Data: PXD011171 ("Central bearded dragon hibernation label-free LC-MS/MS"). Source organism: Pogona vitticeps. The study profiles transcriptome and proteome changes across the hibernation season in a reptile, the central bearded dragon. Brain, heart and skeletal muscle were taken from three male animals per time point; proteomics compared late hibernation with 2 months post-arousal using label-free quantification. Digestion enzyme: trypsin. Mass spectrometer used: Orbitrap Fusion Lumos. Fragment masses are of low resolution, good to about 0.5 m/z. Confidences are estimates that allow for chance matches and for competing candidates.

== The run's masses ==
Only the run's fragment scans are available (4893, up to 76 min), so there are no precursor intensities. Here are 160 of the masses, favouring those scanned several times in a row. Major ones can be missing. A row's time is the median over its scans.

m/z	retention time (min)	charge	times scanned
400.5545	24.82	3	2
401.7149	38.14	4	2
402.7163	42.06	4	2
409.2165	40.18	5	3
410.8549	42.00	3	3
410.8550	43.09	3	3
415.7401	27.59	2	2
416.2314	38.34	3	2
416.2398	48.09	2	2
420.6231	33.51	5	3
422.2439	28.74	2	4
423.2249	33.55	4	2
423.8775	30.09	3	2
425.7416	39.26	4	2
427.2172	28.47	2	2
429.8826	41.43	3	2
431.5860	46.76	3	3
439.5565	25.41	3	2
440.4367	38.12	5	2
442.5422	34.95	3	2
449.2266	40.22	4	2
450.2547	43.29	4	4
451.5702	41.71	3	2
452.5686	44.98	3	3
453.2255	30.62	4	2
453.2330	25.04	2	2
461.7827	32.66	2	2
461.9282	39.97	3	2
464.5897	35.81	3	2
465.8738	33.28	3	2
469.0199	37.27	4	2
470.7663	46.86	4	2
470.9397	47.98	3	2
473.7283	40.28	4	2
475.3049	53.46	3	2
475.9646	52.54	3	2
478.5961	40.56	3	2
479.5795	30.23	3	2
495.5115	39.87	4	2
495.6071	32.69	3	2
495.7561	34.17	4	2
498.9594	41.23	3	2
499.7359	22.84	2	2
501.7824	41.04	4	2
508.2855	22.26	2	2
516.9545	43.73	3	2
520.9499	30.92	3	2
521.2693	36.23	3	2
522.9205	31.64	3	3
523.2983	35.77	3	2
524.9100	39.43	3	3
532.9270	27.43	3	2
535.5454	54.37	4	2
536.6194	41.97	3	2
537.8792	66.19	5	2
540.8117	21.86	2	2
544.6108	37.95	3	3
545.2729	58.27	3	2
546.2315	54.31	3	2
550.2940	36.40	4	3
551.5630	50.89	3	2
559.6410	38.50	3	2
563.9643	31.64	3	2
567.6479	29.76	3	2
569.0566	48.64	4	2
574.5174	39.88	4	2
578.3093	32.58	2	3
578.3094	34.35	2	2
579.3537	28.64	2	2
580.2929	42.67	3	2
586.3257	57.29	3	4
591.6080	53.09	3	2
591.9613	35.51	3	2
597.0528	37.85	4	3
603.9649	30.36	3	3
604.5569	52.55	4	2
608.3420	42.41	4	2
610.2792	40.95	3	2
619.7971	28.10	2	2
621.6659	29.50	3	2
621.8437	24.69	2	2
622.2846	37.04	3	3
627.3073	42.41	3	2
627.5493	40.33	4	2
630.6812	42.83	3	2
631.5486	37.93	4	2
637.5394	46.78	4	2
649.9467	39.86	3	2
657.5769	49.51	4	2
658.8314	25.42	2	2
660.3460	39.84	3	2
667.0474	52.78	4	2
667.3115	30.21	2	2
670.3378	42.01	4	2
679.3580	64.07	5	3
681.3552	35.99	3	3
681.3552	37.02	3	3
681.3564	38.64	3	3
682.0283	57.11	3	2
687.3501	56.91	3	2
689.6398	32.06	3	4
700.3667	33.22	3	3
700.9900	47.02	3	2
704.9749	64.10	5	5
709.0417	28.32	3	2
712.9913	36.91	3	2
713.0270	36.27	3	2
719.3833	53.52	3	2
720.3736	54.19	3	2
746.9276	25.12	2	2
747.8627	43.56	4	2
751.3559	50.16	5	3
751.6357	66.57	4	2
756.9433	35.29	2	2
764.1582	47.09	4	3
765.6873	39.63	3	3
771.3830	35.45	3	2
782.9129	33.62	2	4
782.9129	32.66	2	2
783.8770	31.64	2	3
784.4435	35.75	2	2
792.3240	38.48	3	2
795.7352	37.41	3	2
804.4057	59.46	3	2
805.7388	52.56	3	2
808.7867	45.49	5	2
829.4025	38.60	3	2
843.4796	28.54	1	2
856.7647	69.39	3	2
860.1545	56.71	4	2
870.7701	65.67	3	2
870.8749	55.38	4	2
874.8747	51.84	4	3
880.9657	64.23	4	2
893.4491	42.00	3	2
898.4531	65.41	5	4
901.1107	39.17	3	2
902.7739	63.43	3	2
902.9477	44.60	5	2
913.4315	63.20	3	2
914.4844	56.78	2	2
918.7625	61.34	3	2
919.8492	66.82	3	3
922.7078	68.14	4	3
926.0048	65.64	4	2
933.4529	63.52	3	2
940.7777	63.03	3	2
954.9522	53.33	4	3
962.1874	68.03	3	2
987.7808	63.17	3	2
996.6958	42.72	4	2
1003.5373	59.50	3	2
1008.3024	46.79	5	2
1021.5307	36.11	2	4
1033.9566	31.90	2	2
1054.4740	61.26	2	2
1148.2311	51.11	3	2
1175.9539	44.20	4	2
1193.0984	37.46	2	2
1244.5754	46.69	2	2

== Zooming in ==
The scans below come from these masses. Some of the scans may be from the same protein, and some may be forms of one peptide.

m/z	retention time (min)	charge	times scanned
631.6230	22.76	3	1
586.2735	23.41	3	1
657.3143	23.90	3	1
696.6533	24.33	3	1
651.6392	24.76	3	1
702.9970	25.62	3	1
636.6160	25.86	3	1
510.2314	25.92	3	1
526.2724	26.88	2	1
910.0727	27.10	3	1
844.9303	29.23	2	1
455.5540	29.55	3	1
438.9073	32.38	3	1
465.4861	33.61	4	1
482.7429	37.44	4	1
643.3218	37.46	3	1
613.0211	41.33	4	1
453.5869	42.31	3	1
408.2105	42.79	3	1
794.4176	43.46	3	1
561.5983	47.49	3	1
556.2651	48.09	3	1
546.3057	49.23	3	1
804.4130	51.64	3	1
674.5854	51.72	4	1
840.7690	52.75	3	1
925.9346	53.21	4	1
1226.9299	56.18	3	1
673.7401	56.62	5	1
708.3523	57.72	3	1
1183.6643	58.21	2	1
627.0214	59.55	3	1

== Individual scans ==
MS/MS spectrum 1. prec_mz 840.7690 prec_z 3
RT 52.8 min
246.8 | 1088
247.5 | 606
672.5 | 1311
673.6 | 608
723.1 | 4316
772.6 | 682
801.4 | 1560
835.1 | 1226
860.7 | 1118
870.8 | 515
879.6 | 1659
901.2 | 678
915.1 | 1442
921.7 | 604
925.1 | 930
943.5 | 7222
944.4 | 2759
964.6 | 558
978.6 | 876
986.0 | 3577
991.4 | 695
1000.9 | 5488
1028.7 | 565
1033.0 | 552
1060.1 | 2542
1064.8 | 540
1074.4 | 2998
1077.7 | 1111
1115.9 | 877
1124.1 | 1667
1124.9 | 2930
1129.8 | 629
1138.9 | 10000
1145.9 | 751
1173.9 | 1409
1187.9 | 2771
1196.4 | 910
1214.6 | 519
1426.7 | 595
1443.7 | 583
Putative IDs:
1. IVSRTDELREEDVGTGAGLFEVK, probability 90%
Identified fragments:
ion	m/z
b6	672.5
b6 isotope	673.6
b7	801.4
prec-18^3+	835.1
y16^2+	860.7
b16-18^2+	870.8
b16^2+	879.6
b17^2+	915.1
y9	921.7
y17^2+	925.1
b18^2+	943.5
y10	978.6
b19-18^2+	991.4
y19^2+	1033.0
b20-18^2+	1064.8
y11	1077.7
y21-18^2+	1145.9
b22^2+	1187.9
b12-17	1426.7
b12	1443.7

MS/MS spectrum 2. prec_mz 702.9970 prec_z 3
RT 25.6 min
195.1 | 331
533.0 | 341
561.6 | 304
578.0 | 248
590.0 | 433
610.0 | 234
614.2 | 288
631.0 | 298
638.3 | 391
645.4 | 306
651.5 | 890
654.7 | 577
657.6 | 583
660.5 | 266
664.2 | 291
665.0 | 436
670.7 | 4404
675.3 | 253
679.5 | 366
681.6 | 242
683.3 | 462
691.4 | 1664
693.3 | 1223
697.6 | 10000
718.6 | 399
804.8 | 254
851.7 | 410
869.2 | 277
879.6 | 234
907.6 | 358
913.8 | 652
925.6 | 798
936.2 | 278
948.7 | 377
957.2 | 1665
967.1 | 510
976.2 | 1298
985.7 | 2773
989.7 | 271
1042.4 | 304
Putative IDs:
1. HGSGSGQSPSPSRGRHESGSR, probability 90%
Identified fragments:
ion	m/z
b2	195.1
y20-18^3+	651.5
b15^2+	718.6
b17^2+	851.7
y19^2+	957.2
b20^2+	967.1
y20^2+	985.7

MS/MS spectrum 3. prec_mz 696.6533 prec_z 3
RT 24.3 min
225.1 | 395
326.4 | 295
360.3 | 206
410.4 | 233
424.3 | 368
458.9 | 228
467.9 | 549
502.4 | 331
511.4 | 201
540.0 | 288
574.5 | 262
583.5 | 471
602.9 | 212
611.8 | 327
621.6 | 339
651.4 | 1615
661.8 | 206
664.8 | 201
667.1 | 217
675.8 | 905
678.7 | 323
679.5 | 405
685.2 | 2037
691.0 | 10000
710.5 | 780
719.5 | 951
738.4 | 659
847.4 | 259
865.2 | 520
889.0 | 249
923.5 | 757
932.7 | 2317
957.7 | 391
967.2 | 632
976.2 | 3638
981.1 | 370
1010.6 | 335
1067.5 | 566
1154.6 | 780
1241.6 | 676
Putative IDs:
1. HSSGRGQHSSGSGQSPGHGQR, probability 99%
Identified fragments:
ion	m/z
b2	225.1
y3	360.3
b8^2+	424.3
b9^2+	467.9
b10^2+	511.4
b11^2+	540.0
b12^2+	583.5
b13-18^2+	602.9
b13^2+	611.8
y13^2+	621.6
y6	651.4
b14^2+	675.8
prec-18^3+	691.0
b15^2+	719.5
y7	738.4
b8	847.4
y18^2+	889.0
y9	923.5
y19^2+	932.7
y20^2+	976.2
y10	1010.6
y11	1067.5
y12	1154.6
y13	1241.6

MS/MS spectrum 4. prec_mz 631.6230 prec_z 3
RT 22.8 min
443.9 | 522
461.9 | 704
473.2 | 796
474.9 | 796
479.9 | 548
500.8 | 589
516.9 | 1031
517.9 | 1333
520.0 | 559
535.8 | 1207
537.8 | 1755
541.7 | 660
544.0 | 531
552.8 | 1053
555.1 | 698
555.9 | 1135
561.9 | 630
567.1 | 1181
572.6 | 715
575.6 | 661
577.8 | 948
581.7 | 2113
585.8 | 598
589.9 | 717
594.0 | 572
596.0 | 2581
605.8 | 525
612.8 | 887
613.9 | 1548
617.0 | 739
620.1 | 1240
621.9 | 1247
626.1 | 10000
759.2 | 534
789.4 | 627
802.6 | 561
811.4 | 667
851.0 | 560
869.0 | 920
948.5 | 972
Putative IDs:
1. SGQSSRGERHGSSSGSSSR, probability 70%
Identified fragments:
ion	m/z
y10^2+	474.9
b10^2+	541.7
y11^2+	552.8
b12^2+	613.9
b8	789.4
y9	811.4
y10	948.5

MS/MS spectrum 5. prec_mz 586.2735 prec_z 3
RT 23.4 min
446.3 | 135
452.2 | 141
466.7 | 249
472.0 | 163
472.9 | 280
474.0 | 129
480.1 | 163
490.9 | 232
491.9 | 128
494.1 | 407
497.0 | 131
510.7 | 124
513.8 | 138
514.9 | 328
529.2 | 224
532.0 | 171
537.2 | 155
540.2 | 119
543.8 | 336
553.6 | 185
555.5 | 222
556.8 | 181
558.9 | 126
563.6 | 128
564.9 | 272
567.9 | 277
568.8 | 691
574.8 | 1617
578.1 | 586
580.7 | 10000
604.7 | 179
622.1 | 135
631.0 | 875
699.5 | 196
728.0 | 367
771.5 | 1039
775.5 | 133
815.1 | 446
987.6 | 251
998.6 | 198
Putative IDs:
1. QSSGHGRQGSGSGQSPSR, probability 99%
Identified fragments:
ion	m/z
y17^3+	543.8
prec-18^3+	580.7
y13^2+	631.0
y15^2+	728.0
y16^2+	771.5
y17^2+	815.1

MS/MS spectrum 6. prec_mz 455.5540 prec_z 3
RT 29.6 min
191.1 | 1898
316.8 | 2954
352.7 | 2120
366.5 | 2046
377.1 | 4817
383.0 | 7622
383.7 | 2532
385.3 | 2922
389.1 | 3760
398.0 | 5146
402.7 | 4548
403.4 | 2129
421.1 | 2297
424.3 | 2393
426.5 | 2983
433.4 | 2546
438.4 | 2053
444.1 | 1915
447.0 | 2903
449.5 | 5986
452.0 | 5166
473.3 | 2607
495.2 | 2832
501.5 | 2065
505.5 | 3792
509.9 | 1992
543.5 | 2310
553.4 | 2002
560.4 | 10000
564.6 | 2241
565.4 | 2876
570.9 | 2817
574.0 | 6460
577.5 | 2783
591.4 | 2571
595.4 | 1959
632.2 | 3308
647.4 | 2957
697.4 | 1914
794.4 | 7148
Putative IDs:
1. SMHSQPHSANLR, probability 99%
Identified fragments:
ion	m/z
a2	191.1
y10^3+	383.0
y3-17	385.3
y7^2+	398.0
b7^2+	403.4
b8^2+	447.0
prec-18^3+	449.5
y4	473.3
y9^2+	505.5
y5	560.4
y10^2+	574.0
y6	697.4
y7	794.4

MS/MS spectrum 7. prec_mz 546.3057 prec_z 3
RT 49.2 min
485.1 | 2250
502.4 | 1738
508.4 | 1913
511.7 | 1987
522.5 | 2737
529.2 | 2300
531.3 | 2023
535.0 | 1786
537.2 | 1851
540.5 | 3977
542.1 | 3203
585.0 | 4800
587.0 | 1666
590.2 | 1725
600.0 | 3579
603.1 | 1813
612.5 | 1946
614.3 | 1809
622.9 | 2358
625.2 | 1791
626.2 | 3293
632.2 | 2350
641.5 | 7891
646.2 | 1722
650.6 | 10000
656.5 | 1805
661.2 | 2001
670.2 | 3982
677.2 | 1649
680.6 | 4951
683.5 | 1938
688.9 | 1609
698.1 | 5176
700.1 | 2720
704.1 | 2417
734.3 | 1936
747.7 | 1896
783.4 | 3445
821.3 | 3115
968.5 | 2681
Putative IDs:
1. NKIISIFSGTEKGSR, probability 99%
Identified fragments:
ion	m/z
y9^2+	485.1
b10-18^2+	522.5
b10^2+	531.3
prec-18^3+	540.5
y11^2+	585.0
b11-18^2+	587.0
y12^2+	641.5
y6	677.2
y13^2+	698.1
y7	734.3
y8	821.3
y9	968.5

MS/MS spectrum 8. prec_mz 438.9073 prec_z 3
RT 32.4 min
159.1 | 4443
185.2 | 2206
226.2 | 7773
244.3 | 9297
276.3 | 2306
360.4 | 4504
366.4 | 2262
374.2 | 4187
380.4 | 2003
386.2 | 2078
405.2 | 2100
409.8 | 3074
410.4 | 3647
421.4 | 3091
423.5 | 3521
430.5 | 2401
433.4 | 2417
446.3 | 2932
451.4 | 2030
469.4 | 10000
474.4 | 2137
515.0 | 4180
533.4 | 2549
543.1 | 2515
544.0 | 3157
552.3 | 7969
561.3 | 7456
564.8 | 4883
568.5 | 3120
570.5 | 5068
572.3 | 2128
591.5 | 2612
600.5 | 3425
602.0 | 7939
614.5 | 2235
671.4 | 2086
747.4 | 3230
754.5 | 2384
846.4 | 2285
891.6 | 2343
Putative IDs:
1. SAQHHWVPKPK, probability 99%
Identified fragments:
ion	m/z
y2-18	226.2
y2	244.3
b6^2+	374.2
y9^3+	386.2
y7^2+	446.3
y4-18	451.4
y4	469.4
y8^2+	515.0
b5	561.3
y5	568.5
y10^2+	614.5
b6	747.4
y6	754.5
b7	846.4
y7	891.6

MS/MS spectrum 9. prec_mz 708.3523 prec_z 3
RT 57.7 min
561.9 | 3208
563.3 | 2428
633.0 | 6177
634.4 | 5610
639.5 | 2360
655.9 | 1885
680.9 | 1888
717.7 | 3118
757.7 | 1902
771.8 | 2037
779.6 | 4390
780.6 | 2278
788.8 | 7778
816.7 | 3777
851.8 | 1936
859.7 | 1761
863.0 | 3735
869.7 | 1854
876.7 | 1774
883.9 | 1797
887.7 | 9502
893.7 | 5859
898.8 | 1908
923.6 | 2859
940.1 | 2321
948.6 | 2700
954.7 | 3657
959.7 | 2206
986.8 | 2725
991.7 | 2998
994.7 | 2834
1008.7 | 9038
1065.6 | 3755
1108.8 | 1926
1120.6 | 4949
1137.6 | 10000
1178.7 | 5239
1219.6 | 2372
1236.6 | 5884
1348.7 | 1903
Putative IDs:
1. TMKENLAVVEDNFASIDAR, probability 90%
Identified fragments:
ion	m/z
b6	717.7
y7	779.6
y7 isotope	780.6
b7	788.8
b15-18^2+	816.7
a8	859.7
b8-18	869.7
y8-17	876.7
b8	887.7
y8	893.7
b9	986.8
y9-17	991.7
y9	1008.7
y10	1137.6
y11	1236.6

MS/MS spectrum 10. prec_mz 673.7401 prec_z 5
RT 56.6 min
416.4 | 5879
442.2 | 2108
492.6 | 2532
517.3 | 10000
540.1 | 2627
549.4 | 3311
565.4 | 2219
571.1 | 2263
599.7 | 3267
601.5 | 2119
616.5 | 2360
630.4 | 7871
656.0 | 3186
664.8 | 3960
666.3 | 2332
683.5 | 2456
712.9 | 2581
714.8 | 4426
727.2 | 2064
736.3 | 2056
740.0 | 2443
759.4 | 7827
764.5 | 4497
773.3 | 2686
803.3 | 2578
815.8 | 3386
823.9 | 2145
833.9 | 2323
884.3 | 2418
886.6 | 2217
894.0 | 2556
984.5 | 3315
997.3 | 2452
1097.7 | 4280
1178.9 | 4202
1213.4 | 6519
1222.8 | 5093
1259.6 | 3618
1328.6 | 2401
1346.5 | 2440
Putative IDs:
1. AKKDNVAGVTLPVFEHYQEGGDSYELTGLAR, probability 90%
Identified fragments:
ion	m/z
y4	416.4
b9^2+	442.2
y5	517.3
b11^2+	549.4
y16^3+	599.7
y6	630.4
y7	759.4
b10	984.5
b11	1097.7
b22^2+	1178.9

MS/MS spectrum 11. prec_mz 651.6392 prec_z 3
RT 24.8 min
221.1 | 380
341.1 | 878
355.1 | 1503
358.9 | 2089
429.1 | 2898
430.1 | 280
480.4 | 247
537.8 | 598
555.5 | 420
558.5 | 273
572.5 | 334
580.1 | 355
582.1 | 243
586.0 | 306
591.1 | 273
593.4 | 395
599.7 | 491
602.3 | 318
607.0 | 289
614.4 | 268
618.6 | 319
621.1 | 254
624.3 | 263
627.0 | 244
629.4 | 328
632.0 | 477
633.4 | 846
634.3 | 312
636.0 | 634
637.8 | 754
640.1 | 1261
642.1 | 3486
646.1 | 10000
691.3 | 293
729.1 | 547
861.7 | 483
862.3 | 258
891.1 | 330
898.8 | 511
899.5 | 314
Putative IDs:
1. [-17.0265]-QSSGHGRQGSGSGQSPSRGR, probability 90%
Identified fragments:
ion	m/z
b5	480.4
y5	572.5
prec-18^3+	646.1
b15^2+	691.3

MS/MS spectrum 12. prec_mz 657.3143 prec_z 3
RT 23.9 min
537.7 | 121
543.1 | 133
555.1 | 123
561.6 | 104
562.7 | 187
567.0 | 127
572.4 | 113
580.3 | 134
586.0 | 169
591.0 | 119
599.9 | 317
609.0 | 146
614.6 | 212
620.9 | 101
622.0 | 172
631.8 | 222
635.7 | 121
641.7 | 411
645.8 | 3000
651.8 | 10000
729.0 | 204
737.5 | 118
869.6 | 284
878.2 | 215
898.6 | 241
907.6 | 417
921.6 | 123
Putative IDs:
1. QSSGHGRQGSGSGQSPSRGR, probability 90%
Identified fragments:
ion	m/z
y18^2+	878.2
b19^2+	898.6

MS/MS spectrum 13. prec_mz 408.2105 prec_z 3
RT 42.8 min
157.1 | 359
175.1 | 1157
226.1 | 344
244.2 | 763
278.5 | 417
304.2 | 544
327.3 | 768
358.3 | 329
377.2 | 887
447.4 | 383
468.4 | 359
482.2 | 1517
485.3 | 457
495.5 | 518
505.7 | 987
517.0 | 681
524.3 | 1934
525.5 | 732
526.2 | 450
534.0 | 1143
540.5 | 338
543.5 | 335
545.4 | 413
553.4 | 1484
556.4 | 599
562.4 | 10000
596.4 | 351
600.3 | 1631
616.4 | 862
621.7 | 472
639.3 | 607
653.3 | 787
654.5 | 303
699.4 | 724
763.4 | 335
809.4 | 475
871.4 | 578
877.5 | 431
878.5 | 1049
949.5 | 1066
Putative IDs:
1. VGTRGLDFSDR, probability 99%
Identified fragments:
ion	m/z
b2	157.1
y1	175.1
y3	377.2
y4	524.3
y9^2+	534.0
y10-18^2+	553.4
y10^2+	562.4
y5	639.3
b7	699.4
y7	809.4

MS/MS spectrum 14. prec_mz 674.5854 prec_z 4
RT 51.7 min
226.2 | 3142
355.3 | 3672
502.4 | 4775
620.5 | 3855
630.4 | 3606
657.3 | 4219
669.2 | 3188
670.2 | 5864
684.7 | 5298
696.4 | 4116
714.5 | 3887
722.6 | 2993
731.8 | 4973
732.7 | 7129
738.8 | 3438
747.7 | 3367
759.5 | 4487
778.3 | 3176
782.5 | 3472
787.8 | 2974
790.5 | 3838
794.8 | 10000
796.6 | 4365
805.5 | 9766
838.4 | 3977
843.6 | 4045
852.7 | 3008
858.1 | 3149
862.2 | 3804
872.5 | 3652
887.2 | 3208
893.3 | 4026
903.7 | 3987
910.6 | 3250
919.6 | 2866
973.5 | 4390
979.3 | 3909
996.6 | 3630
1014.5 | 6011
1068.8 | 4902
Putative IDs:
1. HLSDSELQASHADAFLTLEKPKEE, probability 99%
Identified fragments:
ion	m/z
y4	502.4
y5	630.4
b6	669.2
prec-18^4+	670.2
b13^2+	696.4
b14-18^2+	722.6
b14^2+	731.8
y6	759.5
b7	782.5
b15^2+	805.5
y15^2+	858.1
b16^2+	862.2
y7	872.5
b8	910.6
y8	973.5
y18^2+	1014.5

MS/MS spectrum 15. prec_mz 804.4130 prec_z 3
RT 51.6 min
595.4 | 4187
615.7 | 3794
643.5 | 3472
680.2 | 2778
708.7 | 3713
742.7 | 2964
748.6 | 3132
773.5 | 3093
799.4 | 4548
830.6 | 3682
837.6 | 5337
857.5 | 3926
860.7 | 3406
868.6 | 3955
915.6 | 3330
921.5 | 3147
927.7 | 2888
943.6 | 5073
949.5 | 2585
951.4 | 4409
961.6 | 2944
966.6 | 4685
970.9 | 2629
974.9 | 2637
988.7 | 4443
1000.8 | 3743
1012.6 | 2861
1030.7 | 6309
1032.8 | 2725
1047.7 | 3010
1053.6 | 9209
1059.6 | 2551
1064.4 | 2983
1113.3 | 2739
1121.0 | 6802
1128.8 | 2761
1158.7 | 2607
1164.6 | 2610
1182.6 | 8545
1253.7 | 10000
Putative IDs:
1. VAPSRTSMLSKAESEELVSYAR, probability 99%
Identified fragments:
ion	m/z
y5	595.4
b12^2+	615.7
b13^2+	680.2
b8	830.6
y7	837.6
b9	943.6
y17^2+	951.4
y8	966.6
b10-18	1012.6
b10	1030.7
y9	1053.6
b11	1158.7
y10-18	1164.6
y10	1182.6
y11	1253.7

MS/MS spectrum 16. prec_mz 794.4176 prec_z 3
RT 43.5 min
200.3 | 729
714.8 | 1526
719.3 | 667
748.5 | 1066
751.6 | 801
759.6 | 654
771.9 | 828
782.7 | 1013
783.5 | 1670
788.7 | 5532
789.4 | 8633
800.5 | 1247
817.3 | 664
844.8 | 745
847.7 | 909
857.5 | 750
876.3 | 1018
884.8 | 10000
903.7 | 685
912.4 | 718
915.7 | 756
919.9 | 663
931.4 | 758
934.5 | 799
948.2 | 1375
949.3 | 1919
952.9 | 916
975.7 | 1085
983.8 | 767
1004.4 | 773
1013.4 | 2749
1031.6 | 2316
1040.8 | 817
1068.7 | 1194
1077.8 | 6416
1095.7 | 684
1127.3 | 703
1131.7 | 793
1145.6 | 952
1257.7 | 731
Putative IDs:
1. QVEEKPQRIQNPSVNTNMLR, probability 99%
Identified fragments:
ion	m/z
a2	200.3
y6	748.5
y13^2+	771.9
prec-18^3+	788.7
y7	847.7
y15^2+	884.8
y8	934.5
y17^2+	1013.4
y9	1031.6
y18-18^2+	1068.7
y18^2+	1077.8
y19^2+	1127.3
y10	1145.6

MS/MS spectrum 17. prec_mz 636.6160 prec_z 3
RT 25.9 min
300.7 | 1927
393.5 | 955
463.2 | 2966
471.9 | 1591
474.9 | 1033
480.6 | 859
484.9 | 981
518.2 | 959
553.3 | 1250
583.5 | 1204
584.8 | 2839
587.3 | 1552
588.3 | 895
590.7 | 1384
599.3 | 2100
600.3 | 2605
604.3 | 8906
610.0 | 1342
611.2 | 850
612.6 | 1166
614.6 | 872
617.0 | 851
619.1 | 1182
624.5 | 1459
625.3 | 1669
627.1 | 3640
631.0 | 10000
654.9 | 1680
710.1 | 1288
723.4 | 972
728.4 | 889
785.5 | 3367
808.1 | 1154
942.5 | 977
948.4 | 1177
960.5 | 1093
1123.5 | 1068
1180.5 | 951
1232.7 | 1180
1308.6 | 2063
Putative IDs:
1. HRSSSGSSSSYGQHGSGSR, probability 99%
Identified fragments:
ion	m/z
y6^2+	300.7
y5	463.2
b10-18^2+	471.9
y9^2+	474.9
y10^2+	518.2
b12^2+	590.7
y6	600.3
prec-18^3+	631.0
b13^2+	654.9
b14^2+	723.4
y7	728.4
y8	785.5
y17^2+	808.1
y9	948.4
b10	960.5
b11	1123.5
b12	1180.5
b13	1308.6

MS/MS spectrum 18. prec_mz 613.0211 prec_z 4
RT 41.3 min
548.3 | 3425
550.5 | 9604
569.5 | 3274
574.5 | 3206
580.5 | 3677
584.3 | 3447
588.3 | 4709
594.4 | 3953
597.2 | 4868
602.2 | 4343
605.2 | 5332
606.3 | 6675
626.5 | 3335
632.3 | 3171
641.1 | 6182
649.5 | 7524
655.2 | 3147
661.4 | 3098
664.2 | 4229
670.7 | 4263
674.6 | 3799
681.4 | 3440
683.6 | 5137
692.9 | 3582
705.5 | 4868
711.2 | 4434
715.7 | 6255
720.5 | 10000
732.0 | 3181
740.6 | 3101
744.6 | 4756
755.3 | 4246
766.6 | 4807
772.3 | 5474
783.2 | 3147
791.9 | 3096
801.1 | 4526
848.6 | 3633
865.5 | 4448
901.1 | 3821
Putative IDs:
1. NAGKSQHNEDQAC[+57.0215]C[+57.0215]EAVFVER, probability 90%
Identified fragments:
ion	m/z
y4	550.5
b12^2+	641.1
y5	649.5
y6	720.5
b14^2+	801.1
b15^2+	865.5
b16^2+	901.1

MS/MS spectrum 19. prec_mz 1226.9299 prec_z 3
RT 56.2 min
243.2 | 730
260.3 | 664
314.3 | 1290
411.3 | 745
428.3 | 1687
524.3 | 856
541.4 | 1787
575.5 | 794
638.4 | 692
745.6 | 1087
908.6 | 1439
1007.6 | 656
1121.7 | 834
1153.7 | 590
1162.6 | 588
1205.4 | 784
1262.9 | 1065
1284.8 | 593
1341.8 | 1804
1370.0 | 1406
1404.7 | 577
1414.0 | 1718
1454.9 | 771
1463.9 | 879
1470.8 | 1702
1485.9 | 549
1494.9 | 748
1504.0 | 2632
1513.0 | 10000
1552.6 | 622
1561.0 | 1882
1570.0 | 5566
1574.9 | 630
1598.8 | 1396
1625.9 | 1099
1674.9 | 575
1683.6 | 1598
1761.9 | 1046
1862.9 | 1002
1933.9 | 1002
Putative IDs:
1. NAQNINPTSSQNSQNFATYKEGYNVYGIESVKI, probability 99%
Identified fragments:
ion	m/z
y2-17	243.2
y2	260.3
b3	314.3
b4-17	411.3
b4	428.3
b5-17	524.3
b5	541.4
y5	575.5
b6-17	638.4
y7	745.6
y8	908.6
y9	1007.6
y10	1121.7
y20^2+	1162.6
y22^2+	1262.9
y11	1284.8
y12	1341.8
y24^2+	1370.0
y25-18^2+	1404.7
y25^2+	1414.0
y13	1470.8
y27-18^2+	1504.0
y27^2+	1513.0
y28-18^2+	1561.0
y28^2+	1570.0
y14 or b15	1598.8
y30^2+	1683.6
y15	1761.9
y16	1862.9
y17	1933.9

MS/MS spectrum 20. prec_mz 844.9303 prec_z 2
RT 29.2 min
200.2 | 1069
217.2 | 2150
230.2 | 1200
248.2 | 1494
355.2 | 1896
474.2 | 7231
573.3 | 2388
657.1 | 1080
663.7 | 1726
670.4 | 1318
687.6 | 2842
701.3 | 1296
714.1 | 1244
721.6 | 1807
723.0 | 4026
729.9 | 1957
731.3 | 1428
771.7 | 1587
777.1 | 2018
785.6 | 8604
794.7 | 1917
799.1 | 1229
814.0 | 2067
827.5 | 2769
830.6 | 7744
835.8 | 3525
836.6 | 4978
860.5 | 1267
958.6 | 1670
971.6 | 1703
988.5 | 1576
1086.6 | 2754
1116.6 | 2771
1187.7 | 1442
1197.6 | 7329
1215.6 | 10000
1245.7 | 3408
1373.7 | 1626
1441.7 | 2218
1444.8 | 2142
Putative IDs: not identified

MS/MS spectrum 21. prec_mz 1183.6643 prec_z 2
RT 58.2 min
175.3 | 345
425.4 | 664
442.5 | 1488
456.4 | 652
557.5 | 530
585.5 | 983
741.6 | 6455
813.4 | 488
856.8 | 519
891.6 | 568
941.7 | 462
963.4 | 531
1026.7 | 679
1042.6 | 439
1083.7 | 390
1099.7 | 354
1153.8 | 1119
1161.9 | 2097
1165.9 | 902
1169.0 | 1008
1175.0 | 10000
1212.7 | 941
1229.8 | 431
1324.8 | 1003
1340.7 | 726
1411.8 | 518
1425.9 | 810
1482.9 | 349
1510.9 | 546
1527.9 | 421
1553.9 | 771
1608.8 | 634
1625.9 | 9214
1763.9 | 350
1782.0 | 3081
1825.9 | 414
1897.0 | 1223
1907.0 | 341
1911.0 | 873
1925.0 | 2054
Putative IDs:
1. ISVREPMQTGIKAVDSLVPIGR, probability 99%
Identified fragments:
ion	m/z
y1	175.3
y4-17	425.4
y4	442.5
b4	456.4
a5	557.5
b5	585.5
y7	741.6
b7	813.4
y17^2+	891.6
b8	941.7
y10	1026.7
b9	1042.6
y20^2+	1083.7
b10	1099.7
prec-18^2+	1175.0
b11	1212.7
y13	1324.8
b12	1340.7
b13	1411.8
y14	1425.9
a14	1482.9
b14	1510.9
y15	1553.9
b15-17	1608.8
b15	1625.9
y17-18	1763.9
y17	1782.0
b17	1825.9
a18	1897.0
b18-18	1907.0
y18	1911.0
b18	1925.0

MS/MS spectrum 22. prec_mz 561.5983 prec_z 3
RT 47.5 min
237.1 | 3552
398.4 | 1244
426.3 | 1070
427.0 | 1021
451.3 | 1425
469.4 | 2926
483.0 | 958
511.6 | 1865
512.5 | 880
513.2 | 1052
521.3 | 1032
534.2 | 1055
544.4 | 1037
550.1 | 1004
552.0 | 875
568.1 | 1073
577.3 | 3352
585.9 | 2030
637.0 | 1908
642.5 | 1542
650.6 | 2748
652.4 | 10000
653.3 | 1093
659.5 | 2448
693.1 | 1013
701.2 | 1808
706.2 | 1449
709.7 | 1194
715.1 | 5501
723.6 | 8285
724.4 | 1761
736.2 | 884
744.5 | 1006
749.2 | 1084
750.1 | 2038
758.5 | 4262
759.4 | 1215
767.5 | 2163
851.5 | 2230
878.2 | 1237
Putative IDs:
1. QGNTKQRIDEFESM, probability 90%
Identified fragments:
ion	m/z
y2	237.1
b7-18^2+	398.4
y4	513.2
b9^2+	521.3
b10^2+	585.9
b11-18^2+	650.6
b11^2+	659.5
b12-18^2+	715.1
b12^2+	723.6
b13-18^2+	758.5
b13^2+	767.5

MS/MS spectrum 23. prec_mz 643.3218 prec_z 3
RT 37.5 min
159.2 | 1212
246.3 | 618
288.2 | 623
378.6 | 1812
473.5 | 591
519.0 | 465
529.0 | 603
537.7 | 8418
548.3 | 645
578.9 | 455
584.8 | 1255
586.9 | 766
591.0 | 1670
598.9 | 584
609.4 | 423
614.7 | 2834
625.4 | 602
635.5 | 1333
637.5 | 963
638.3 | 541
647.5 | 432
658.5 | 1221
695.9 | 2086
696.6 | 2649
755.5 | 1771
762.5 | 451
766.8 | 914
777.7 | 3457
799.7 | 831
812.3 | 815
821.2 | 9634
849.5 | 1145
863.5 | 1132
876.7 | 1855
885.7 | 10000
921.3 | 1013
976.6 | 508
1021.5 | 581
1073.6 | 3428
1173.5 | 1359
Putative IDs:
1. SAESYYSTRKPPVSEAR, probability 99%
Identified fragments:
ion	m/z
b2	159.2
y2	246.3
b3	288.2
y7^2+	378.6
y15^3+	591.0
y11^2+ or y16^3+	614.7
prec-18^3+	637.5
y6	658.5
y12^2+	695.9
y7	755.5
y13^2+ or b14^2+	777.7
y14-18^2+	812.3
y14^2+	821.2
y15-18^2+	876.7
y15^2+	885.7
y16^2+	921.3
b10	1173.5

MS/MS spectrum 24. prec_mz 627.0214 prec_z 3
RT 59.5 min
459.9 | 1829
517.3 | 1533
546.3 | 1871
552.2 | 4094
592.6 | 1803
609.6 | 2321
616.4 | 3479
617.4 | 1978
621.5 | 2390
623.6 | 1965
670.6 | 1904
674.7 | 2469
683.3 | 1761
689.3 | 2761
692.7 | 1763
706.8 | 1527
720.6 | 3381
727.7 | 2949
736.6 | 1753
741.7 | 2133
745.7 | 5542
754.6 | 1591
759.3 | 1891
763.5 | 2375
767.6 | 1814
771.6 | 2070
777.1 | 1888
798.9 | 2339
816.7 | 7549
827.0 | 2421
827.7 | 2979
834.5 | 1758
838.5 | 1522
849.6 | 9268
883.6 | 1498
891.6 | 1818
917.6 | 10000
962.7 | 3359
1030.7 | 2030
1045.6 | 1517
Putative IDs:
1. LLHEVQELTAEVEKIK, probability 99%
Identified fragments:
ion	m/z
b5	592.6
y5	616.4
b11-18^2+	623.6
b6	720.6
y6	745.7
y7	816.7
y14^2+	827.0
b7	849.6
y15^2+	883.6
y8	917.6
b8	962.7
y9	1030.7

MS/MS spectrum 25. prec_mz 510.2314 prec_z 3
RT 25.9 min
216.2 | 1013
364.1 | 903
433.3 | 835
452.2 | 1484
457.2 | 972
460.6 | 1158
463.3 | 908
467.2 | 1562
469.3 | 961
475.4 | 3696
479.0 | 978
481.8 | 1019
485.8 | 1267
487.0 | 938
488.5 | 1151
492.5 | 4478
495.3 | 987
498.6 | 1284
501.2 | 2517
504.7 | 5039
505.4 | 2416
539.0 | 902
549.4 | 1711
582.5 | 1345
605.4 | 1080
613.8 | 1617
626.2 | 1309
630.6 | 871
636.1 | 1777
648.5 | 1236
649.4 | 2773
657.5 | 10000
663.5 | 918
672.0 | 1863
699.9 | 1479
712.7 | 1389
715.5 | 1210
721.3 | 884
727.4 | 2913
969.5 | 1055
Putative IDs:
1. SQSEKNKC[+57.0215]DNYR, probability 99%
Identified fragments:
ion	m/z
b2	216.2
y5^2+	364.1
y3	452.2
y11-18^3+	475.4
b8^2+	481.8
prec-18^3+	504.7
y8^2+	549.4
y9^2+	613.8
y10^2+	657.5
y11^2+	721.3
y5	727.4
y7	969.5

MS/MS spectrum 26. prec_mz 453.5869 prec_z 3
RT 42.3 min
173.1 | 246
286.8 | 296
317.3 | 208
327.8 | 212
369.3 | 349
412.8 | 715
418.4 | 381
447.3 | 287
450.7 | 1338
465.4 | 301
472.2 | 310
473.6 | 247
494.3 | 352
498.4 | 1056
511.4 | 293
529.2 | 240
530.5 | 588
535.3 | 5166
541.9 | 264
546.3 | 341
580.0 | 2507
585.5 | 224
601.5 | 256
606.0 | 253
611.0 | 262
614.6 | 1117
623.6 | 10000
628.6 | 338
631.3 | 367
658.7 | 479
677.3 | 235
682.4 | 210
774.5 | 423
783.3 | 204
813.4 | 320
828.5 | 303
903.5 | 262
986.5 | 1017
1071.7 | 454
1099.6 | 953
Against scan 21, this peptide measures about 1007.58 Da lighter. Shared peaks include scan 21's b5, b7 and b10. Shifted by that mass: that scan's y13 to 317.3 (y3 here), y14 to 418.4 (y4 here), y15 to 546.3 (y5 here), y17 to 774.5 (y7 here), y18 to 903.5 (y8 here).
Putative IDs:
1. ISVREPMQTGIK, probability 99%
Identified fragments:
ion	m/z
a2	173.1
y3	317.3
y4	418.4
y9^2+	530.5
y5	546.3
y10^2+	580.0
b5	585.5
y11-18^2+	614.6
y11^2+	623.6
y6	677.3
b6	682.4
y7	774.5
b7	813.4
y8	903.5
b10	1099.6

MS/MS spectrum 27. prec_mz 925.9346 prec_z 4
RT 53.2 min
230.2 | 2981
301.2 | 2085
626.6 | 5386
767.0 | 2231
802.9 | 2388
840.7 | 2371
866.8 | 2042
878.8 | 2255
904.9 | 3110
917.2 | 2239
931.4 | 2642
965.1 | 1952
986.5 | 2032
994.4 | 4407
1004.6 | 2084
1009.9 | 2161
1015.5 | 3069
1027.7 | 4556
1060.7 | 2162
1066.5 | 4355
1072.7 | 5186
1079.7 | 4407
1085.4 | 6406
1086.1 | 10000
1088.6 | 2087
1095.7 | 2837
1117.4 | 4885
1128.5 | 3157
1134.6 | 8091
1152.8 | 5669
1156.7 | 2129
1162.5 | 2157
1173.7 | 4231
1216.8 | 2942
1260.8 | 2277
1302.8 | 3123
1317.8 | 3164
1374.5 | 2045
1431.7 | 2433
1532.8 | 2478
Putative IDs:
1. GGDAFGDTSFLNSKAGEGEQEATEETGSSSKPGLLAR, probability 99%
Identified fragments:
ion	m/z
b3	230.2
b4	301.2
y6	626.6
y15^2+	767.0
y16^2+	802.9
y25^3+	840.7
y26^3+	878.8
y18^2+	931.4
y19-18^2+	986.5
y29^3+	994.4
y10	1015.5
y31^3+	1066.5
y11	1072.7
b22^2+ or y32^3+	1085.4
y21^2+	1088.6
y22^2+	1117.4
y33^3+	1134.6
y23^2+	1152.8
y12-17	1156.7
y12	1173.7
y24^2+	1216.8
y13	1302.8
y14	1431.7
y15	1532.8

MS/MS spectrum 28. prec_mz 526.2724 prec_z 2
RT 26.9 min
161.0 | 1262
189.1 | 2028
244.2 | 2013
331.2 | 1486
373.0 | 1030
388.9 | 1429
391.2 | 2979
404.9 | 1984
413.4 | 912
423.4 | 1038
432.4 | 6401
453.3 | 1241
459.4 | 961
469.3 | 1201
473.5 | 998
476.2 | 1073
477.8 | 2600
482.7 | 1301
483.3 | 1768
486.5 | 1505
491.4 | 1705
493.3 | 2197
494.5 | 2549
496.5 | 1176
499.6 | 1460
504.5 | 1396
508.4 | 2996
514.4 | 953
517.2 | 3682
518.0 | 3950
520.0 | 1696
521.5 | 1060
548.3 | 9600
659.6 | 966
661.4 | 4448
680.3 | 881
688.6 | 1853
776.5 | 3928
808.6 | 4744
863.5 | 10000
Putative IDs:
1. STSDIGSKTR, probability 99%
Identified fragments:
ion	m/z
a2	161.0
b2	189.1
y6^2+	331.2
y7^2+ or b8^2+	388.9
b4	391.2
y8^2+	432.4
a5	476.2
y4	491.4
prec-18^2+	517.2
y5	548.3
y6	661.4
y7	776.5
y8	863.5

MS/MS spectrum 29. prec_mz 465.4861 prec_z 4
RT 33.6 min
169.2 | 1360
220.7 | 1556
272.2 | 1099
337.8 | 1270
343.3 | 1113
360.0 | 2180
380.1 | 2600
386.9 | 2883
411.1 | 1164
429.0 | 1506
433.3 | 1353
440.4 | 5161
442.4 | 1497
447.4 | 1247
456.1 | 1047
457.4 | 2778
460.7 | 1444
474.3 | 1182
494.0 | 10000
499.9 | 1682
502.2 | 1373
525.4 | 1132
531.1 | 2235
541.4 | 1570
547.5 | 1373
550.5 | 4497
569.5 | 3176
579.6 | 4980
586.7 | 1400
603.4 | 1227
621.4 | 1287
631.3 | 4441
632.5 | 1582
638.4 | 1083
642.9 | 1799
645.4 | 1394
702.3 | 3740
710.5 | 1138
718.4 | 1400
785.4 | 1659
Putative IDs:
1. TERDEAPFKC[+57.0215]GKPAPR, probability 99%
Identified fragments:
ion	m/z
y4^2+	220.7
y2	272.2
y3	343.3
y10^3+	386.9
y4	440.4
y8^2+	457.4
b4	502.2
y9^2+	531.1
y10^2+	579.6
b5	631.3
b5 isotope	632.5
b6	702.3
b12^2+	710.5
y7	785.4

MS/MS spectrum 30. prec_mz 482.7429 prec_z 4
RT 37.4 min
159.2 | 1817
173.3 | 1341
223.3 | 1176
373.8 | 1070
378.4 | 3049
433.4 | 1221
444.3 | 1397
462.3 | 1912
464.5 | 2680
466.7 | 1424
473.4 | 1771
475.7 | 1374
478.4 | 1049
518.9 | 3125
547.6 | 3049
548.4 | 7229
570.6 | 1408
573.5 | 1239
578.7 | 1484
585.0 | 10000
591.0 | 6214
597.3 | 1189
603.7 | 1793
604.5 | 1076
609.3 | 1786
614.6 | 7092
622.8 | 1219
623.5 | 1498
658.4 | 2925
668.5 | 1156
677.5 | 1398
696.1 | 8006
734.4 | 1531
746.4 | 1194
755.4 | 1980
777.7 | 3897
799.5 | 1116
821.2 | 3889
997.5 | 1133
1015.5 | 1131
The same neutral mass as scan 23, in a different charge state and at about the same time. Shared peaks include scan 23's b2, y6, y7, y7^2+, y12^2+, y14^2+ and y15^3+.
Putative IDs:
1. SAESYYSTRKPPVSEAR, probability 99%
Identified fragments:
ion	m/z
b2	159.2
y7^2+	378.4
y8-18^2+	433.4
y4-18	444.3
y4	462.3
y12^3+	464.5
prec-18^4+	478.4
y13^3+ or b14^3+	518.9
y14^3+	547.6
y15^3+	591.0
y11^2+ or y16^3+	614.6
y6	658.4
y12^2+	696.1
y7	755.4
y13^2+ or b14^2+	777.7
y14^2+	821.2

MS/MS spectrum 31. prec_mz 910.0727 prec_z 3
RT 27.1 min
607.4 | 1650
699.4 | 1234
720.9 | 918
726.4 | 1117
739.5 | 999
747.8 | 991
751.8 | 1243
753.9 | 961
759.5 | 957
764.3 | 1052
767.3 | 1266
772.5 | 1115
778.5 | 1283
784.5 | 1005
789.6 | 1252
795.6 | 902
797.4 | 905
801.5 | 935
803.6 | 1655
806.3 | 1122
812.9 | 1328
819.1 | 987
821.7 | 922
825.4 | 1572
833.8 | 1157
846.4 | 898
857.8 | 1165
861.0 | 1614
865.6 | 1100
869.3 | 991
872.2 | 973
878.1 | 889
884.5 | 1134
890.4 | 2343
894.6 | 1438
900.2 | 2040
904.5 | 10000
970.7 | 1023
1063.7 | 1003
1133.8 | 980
Putative IDs:
1. SGQSSRGERQGSSAGSSSSYGQHGSGSR, probability 60%
Identified fragments:
ion	m/z
y8-18	767.3
prec-18^3+	904.5
y20^2+	970.7
y22^2+	1063.7
b23^2+	1133.8

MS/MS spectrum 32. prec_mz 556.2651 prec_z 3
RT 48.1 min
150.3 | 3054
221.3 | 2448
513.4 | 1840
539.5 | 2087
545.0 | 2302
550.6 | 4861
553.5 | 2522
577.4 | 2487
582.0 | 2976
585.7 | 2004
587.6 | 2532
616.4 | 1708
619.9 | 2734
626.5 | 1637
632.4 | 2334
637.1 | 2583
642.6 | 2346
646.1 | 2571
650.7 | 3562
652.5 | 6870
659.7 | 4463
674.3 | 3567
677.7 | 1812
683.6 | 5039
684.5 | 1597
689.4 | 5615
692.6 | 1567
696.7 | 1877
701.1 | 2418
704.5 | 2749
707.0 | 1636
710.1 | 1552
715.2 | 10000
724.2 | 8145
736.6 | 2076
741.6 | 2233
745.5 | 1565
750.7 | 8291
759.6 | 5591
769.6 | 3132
Putative IDs:
1. QGNTKQRIDEFEAM, probability 98%
Identified fragments:
ion	m/z
y1	150.3
y2	221.3
prec-18^3+	550.6
b10^2+	585.7
y5	626.5
b11^2+	659.7
b12^2+	724.2
y12^2+	741.6
b13^2+	759.6

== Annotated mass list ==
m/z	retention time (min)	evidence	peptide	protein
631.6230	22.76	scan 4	SGQSSRGERHGSSSGSSSR (uncertain)	HRNR of Homo sapiens, a contaminant, if the peptide is right
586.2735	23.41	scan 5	QSSGHGRQGSGSGQSPSR	HRNR of Homo sapiens, a contaminant
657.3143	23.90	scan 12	QSSGHGRQGSGSGQSPSRGR	HRNR of Homo sapiens, a contaminant
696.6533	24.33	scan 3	HSSGRGQHSSGSGQSPGHGQR	HRNR of Homo sapiens, a contaminant
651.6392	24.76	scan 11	[-17.0265]-QSSGHGRQGSGSGQSPSRGR	HRNR of Homo sapiens, a contaminant
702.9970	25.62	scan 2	HGSGSGQSPSPSRGRHESGSR	HRNR of Homo sapiens, a contaminant
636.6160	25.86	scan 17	HRSSSGSSSSYGQHGSGSR	HRNR of Homo sapiens, a contaminant
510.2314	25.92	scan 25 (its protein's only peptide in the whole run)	SQSEKNKC[+57.0215]DNYR	GAREM1 (rests on one peptide)
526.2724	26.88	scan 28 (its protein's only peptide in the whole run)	STSDIGSKTR	UPF0606 protein KIAA1549L homolog isoform X1 (A0ABM5F935) (rests on one peptide)
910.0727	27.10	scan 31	SGQSSRGERQGSSAGSSSSYGQHGSGSR (uncertain)	HRNR of Homo sapiens, a contaminant, if the peptide is right
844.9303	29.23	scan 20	unassigned	-
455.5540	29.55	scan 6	SMHSQPHSANLR	NEBL
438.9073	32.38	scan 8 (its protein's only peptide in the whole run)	SAQHHWVPKPK	Uncharacterized protein isoform X1 (A0A6J0UVC8) (rests on one peptide)
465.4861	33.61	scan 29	TERDEAPFKC[+57.0215]GKPAPR	CEP170B
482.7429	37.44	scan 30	SAESYYSTRKPPVSEAR	CEP170B
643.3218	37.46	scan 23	SAESYYSTRKPPVSEAR	CEP170B
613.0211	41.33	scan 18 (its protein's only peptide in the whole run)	NAGKSQHNEDQAC[+57.0215]C[+57.0215]EAVFVER	PPM1J (rests on one peptide)
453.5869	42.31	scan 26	ISVREPMQTGIK	ATP5F1A
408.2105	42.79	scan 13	VGTRGLDFSDR	DCTN2
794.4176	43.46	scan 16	QVEEKPQRIQNPSVNTNMLR	CKAP5
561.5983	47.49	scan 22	QGNTKQRIDEFESM	MSN
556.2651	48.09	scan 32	QGNTKQRIDEFEAM	a variant or close relative of MSN
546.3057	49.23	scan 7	NKIISIFSGTEKGSR	PAK2
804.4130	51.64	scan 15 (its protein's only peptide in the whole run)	VAPSRTSMLSKAESEELVSYAR	INPP5J (rests on one peptide)
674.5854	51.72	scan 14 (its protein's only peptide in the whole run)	HLSDSELQASHADAFLTLEKPKEE	DBNDD1 (rests on one peptide)
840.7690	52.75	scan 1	IVSRTDELREEDVGTGAGLFEVK	CCT3
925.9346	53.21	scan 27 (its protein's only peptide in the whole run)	GGDAFGDTSFLNSKAGEGEQEATEETGSSSKPGLLAR	CDC42EP4 (rests on one peptide)
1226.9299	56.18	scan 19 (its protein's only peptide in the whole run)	NAQNINPTSSQNSQNFATYKEGYNVYGIESVKI	GRIA2 (rests on one peptide)
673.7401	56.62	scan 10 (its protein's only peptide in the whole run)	AKKDNVAGVTLPVFEHYQEGGDSYELTGLAR	ATP6V1D (rests on one peptide)
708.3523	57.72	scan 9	TMKENLAVVEDNFASIDAR	DCTN2
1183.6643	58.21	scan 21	ISVREPMQTGIKAVDSLVPIGR	ATP5F1A
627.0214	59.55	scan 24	LLHEVQELTAEVEKIK	DCTN2

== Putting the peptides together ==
- Scans 2, 3, 5, 11, 12 and 17: 5 peptides of Hornerin (HRNR, Q86YZ3, Homo sapiens), a common contaminant. These scans cover residues 273-291, 409-429, 533-553 and 1698-1717 of its 2850 residues. Scans 4 and 31 may belong here too.
- Scans 9, 13 and 24: 3 peptides of Dynactin subunit 2 (DCTN2, A0A6J0SCQ9). These scans cover residues 62-72, 106-121 and 380-398 of its 404 residues.
- Scans 21 and 26: 2 peptides of ATP synthase subunit alpha (ATP5F1A, A0ABM5FUJ3). These scans cover residues 183-204 of its 553 residues.
- Scans 22 and 32: 2 peptides of Moesin (MSN, A0ABM5EVX4) or of its close relatives.
- Scans 23, 29 and 30: 2 peptides of Centrosomal protein of 170 kDa protein B isoform X1 (CEP170B, A0ABM5FBR9). These scans cover residues 881-896 and 1260-1276 of its 1658 residues.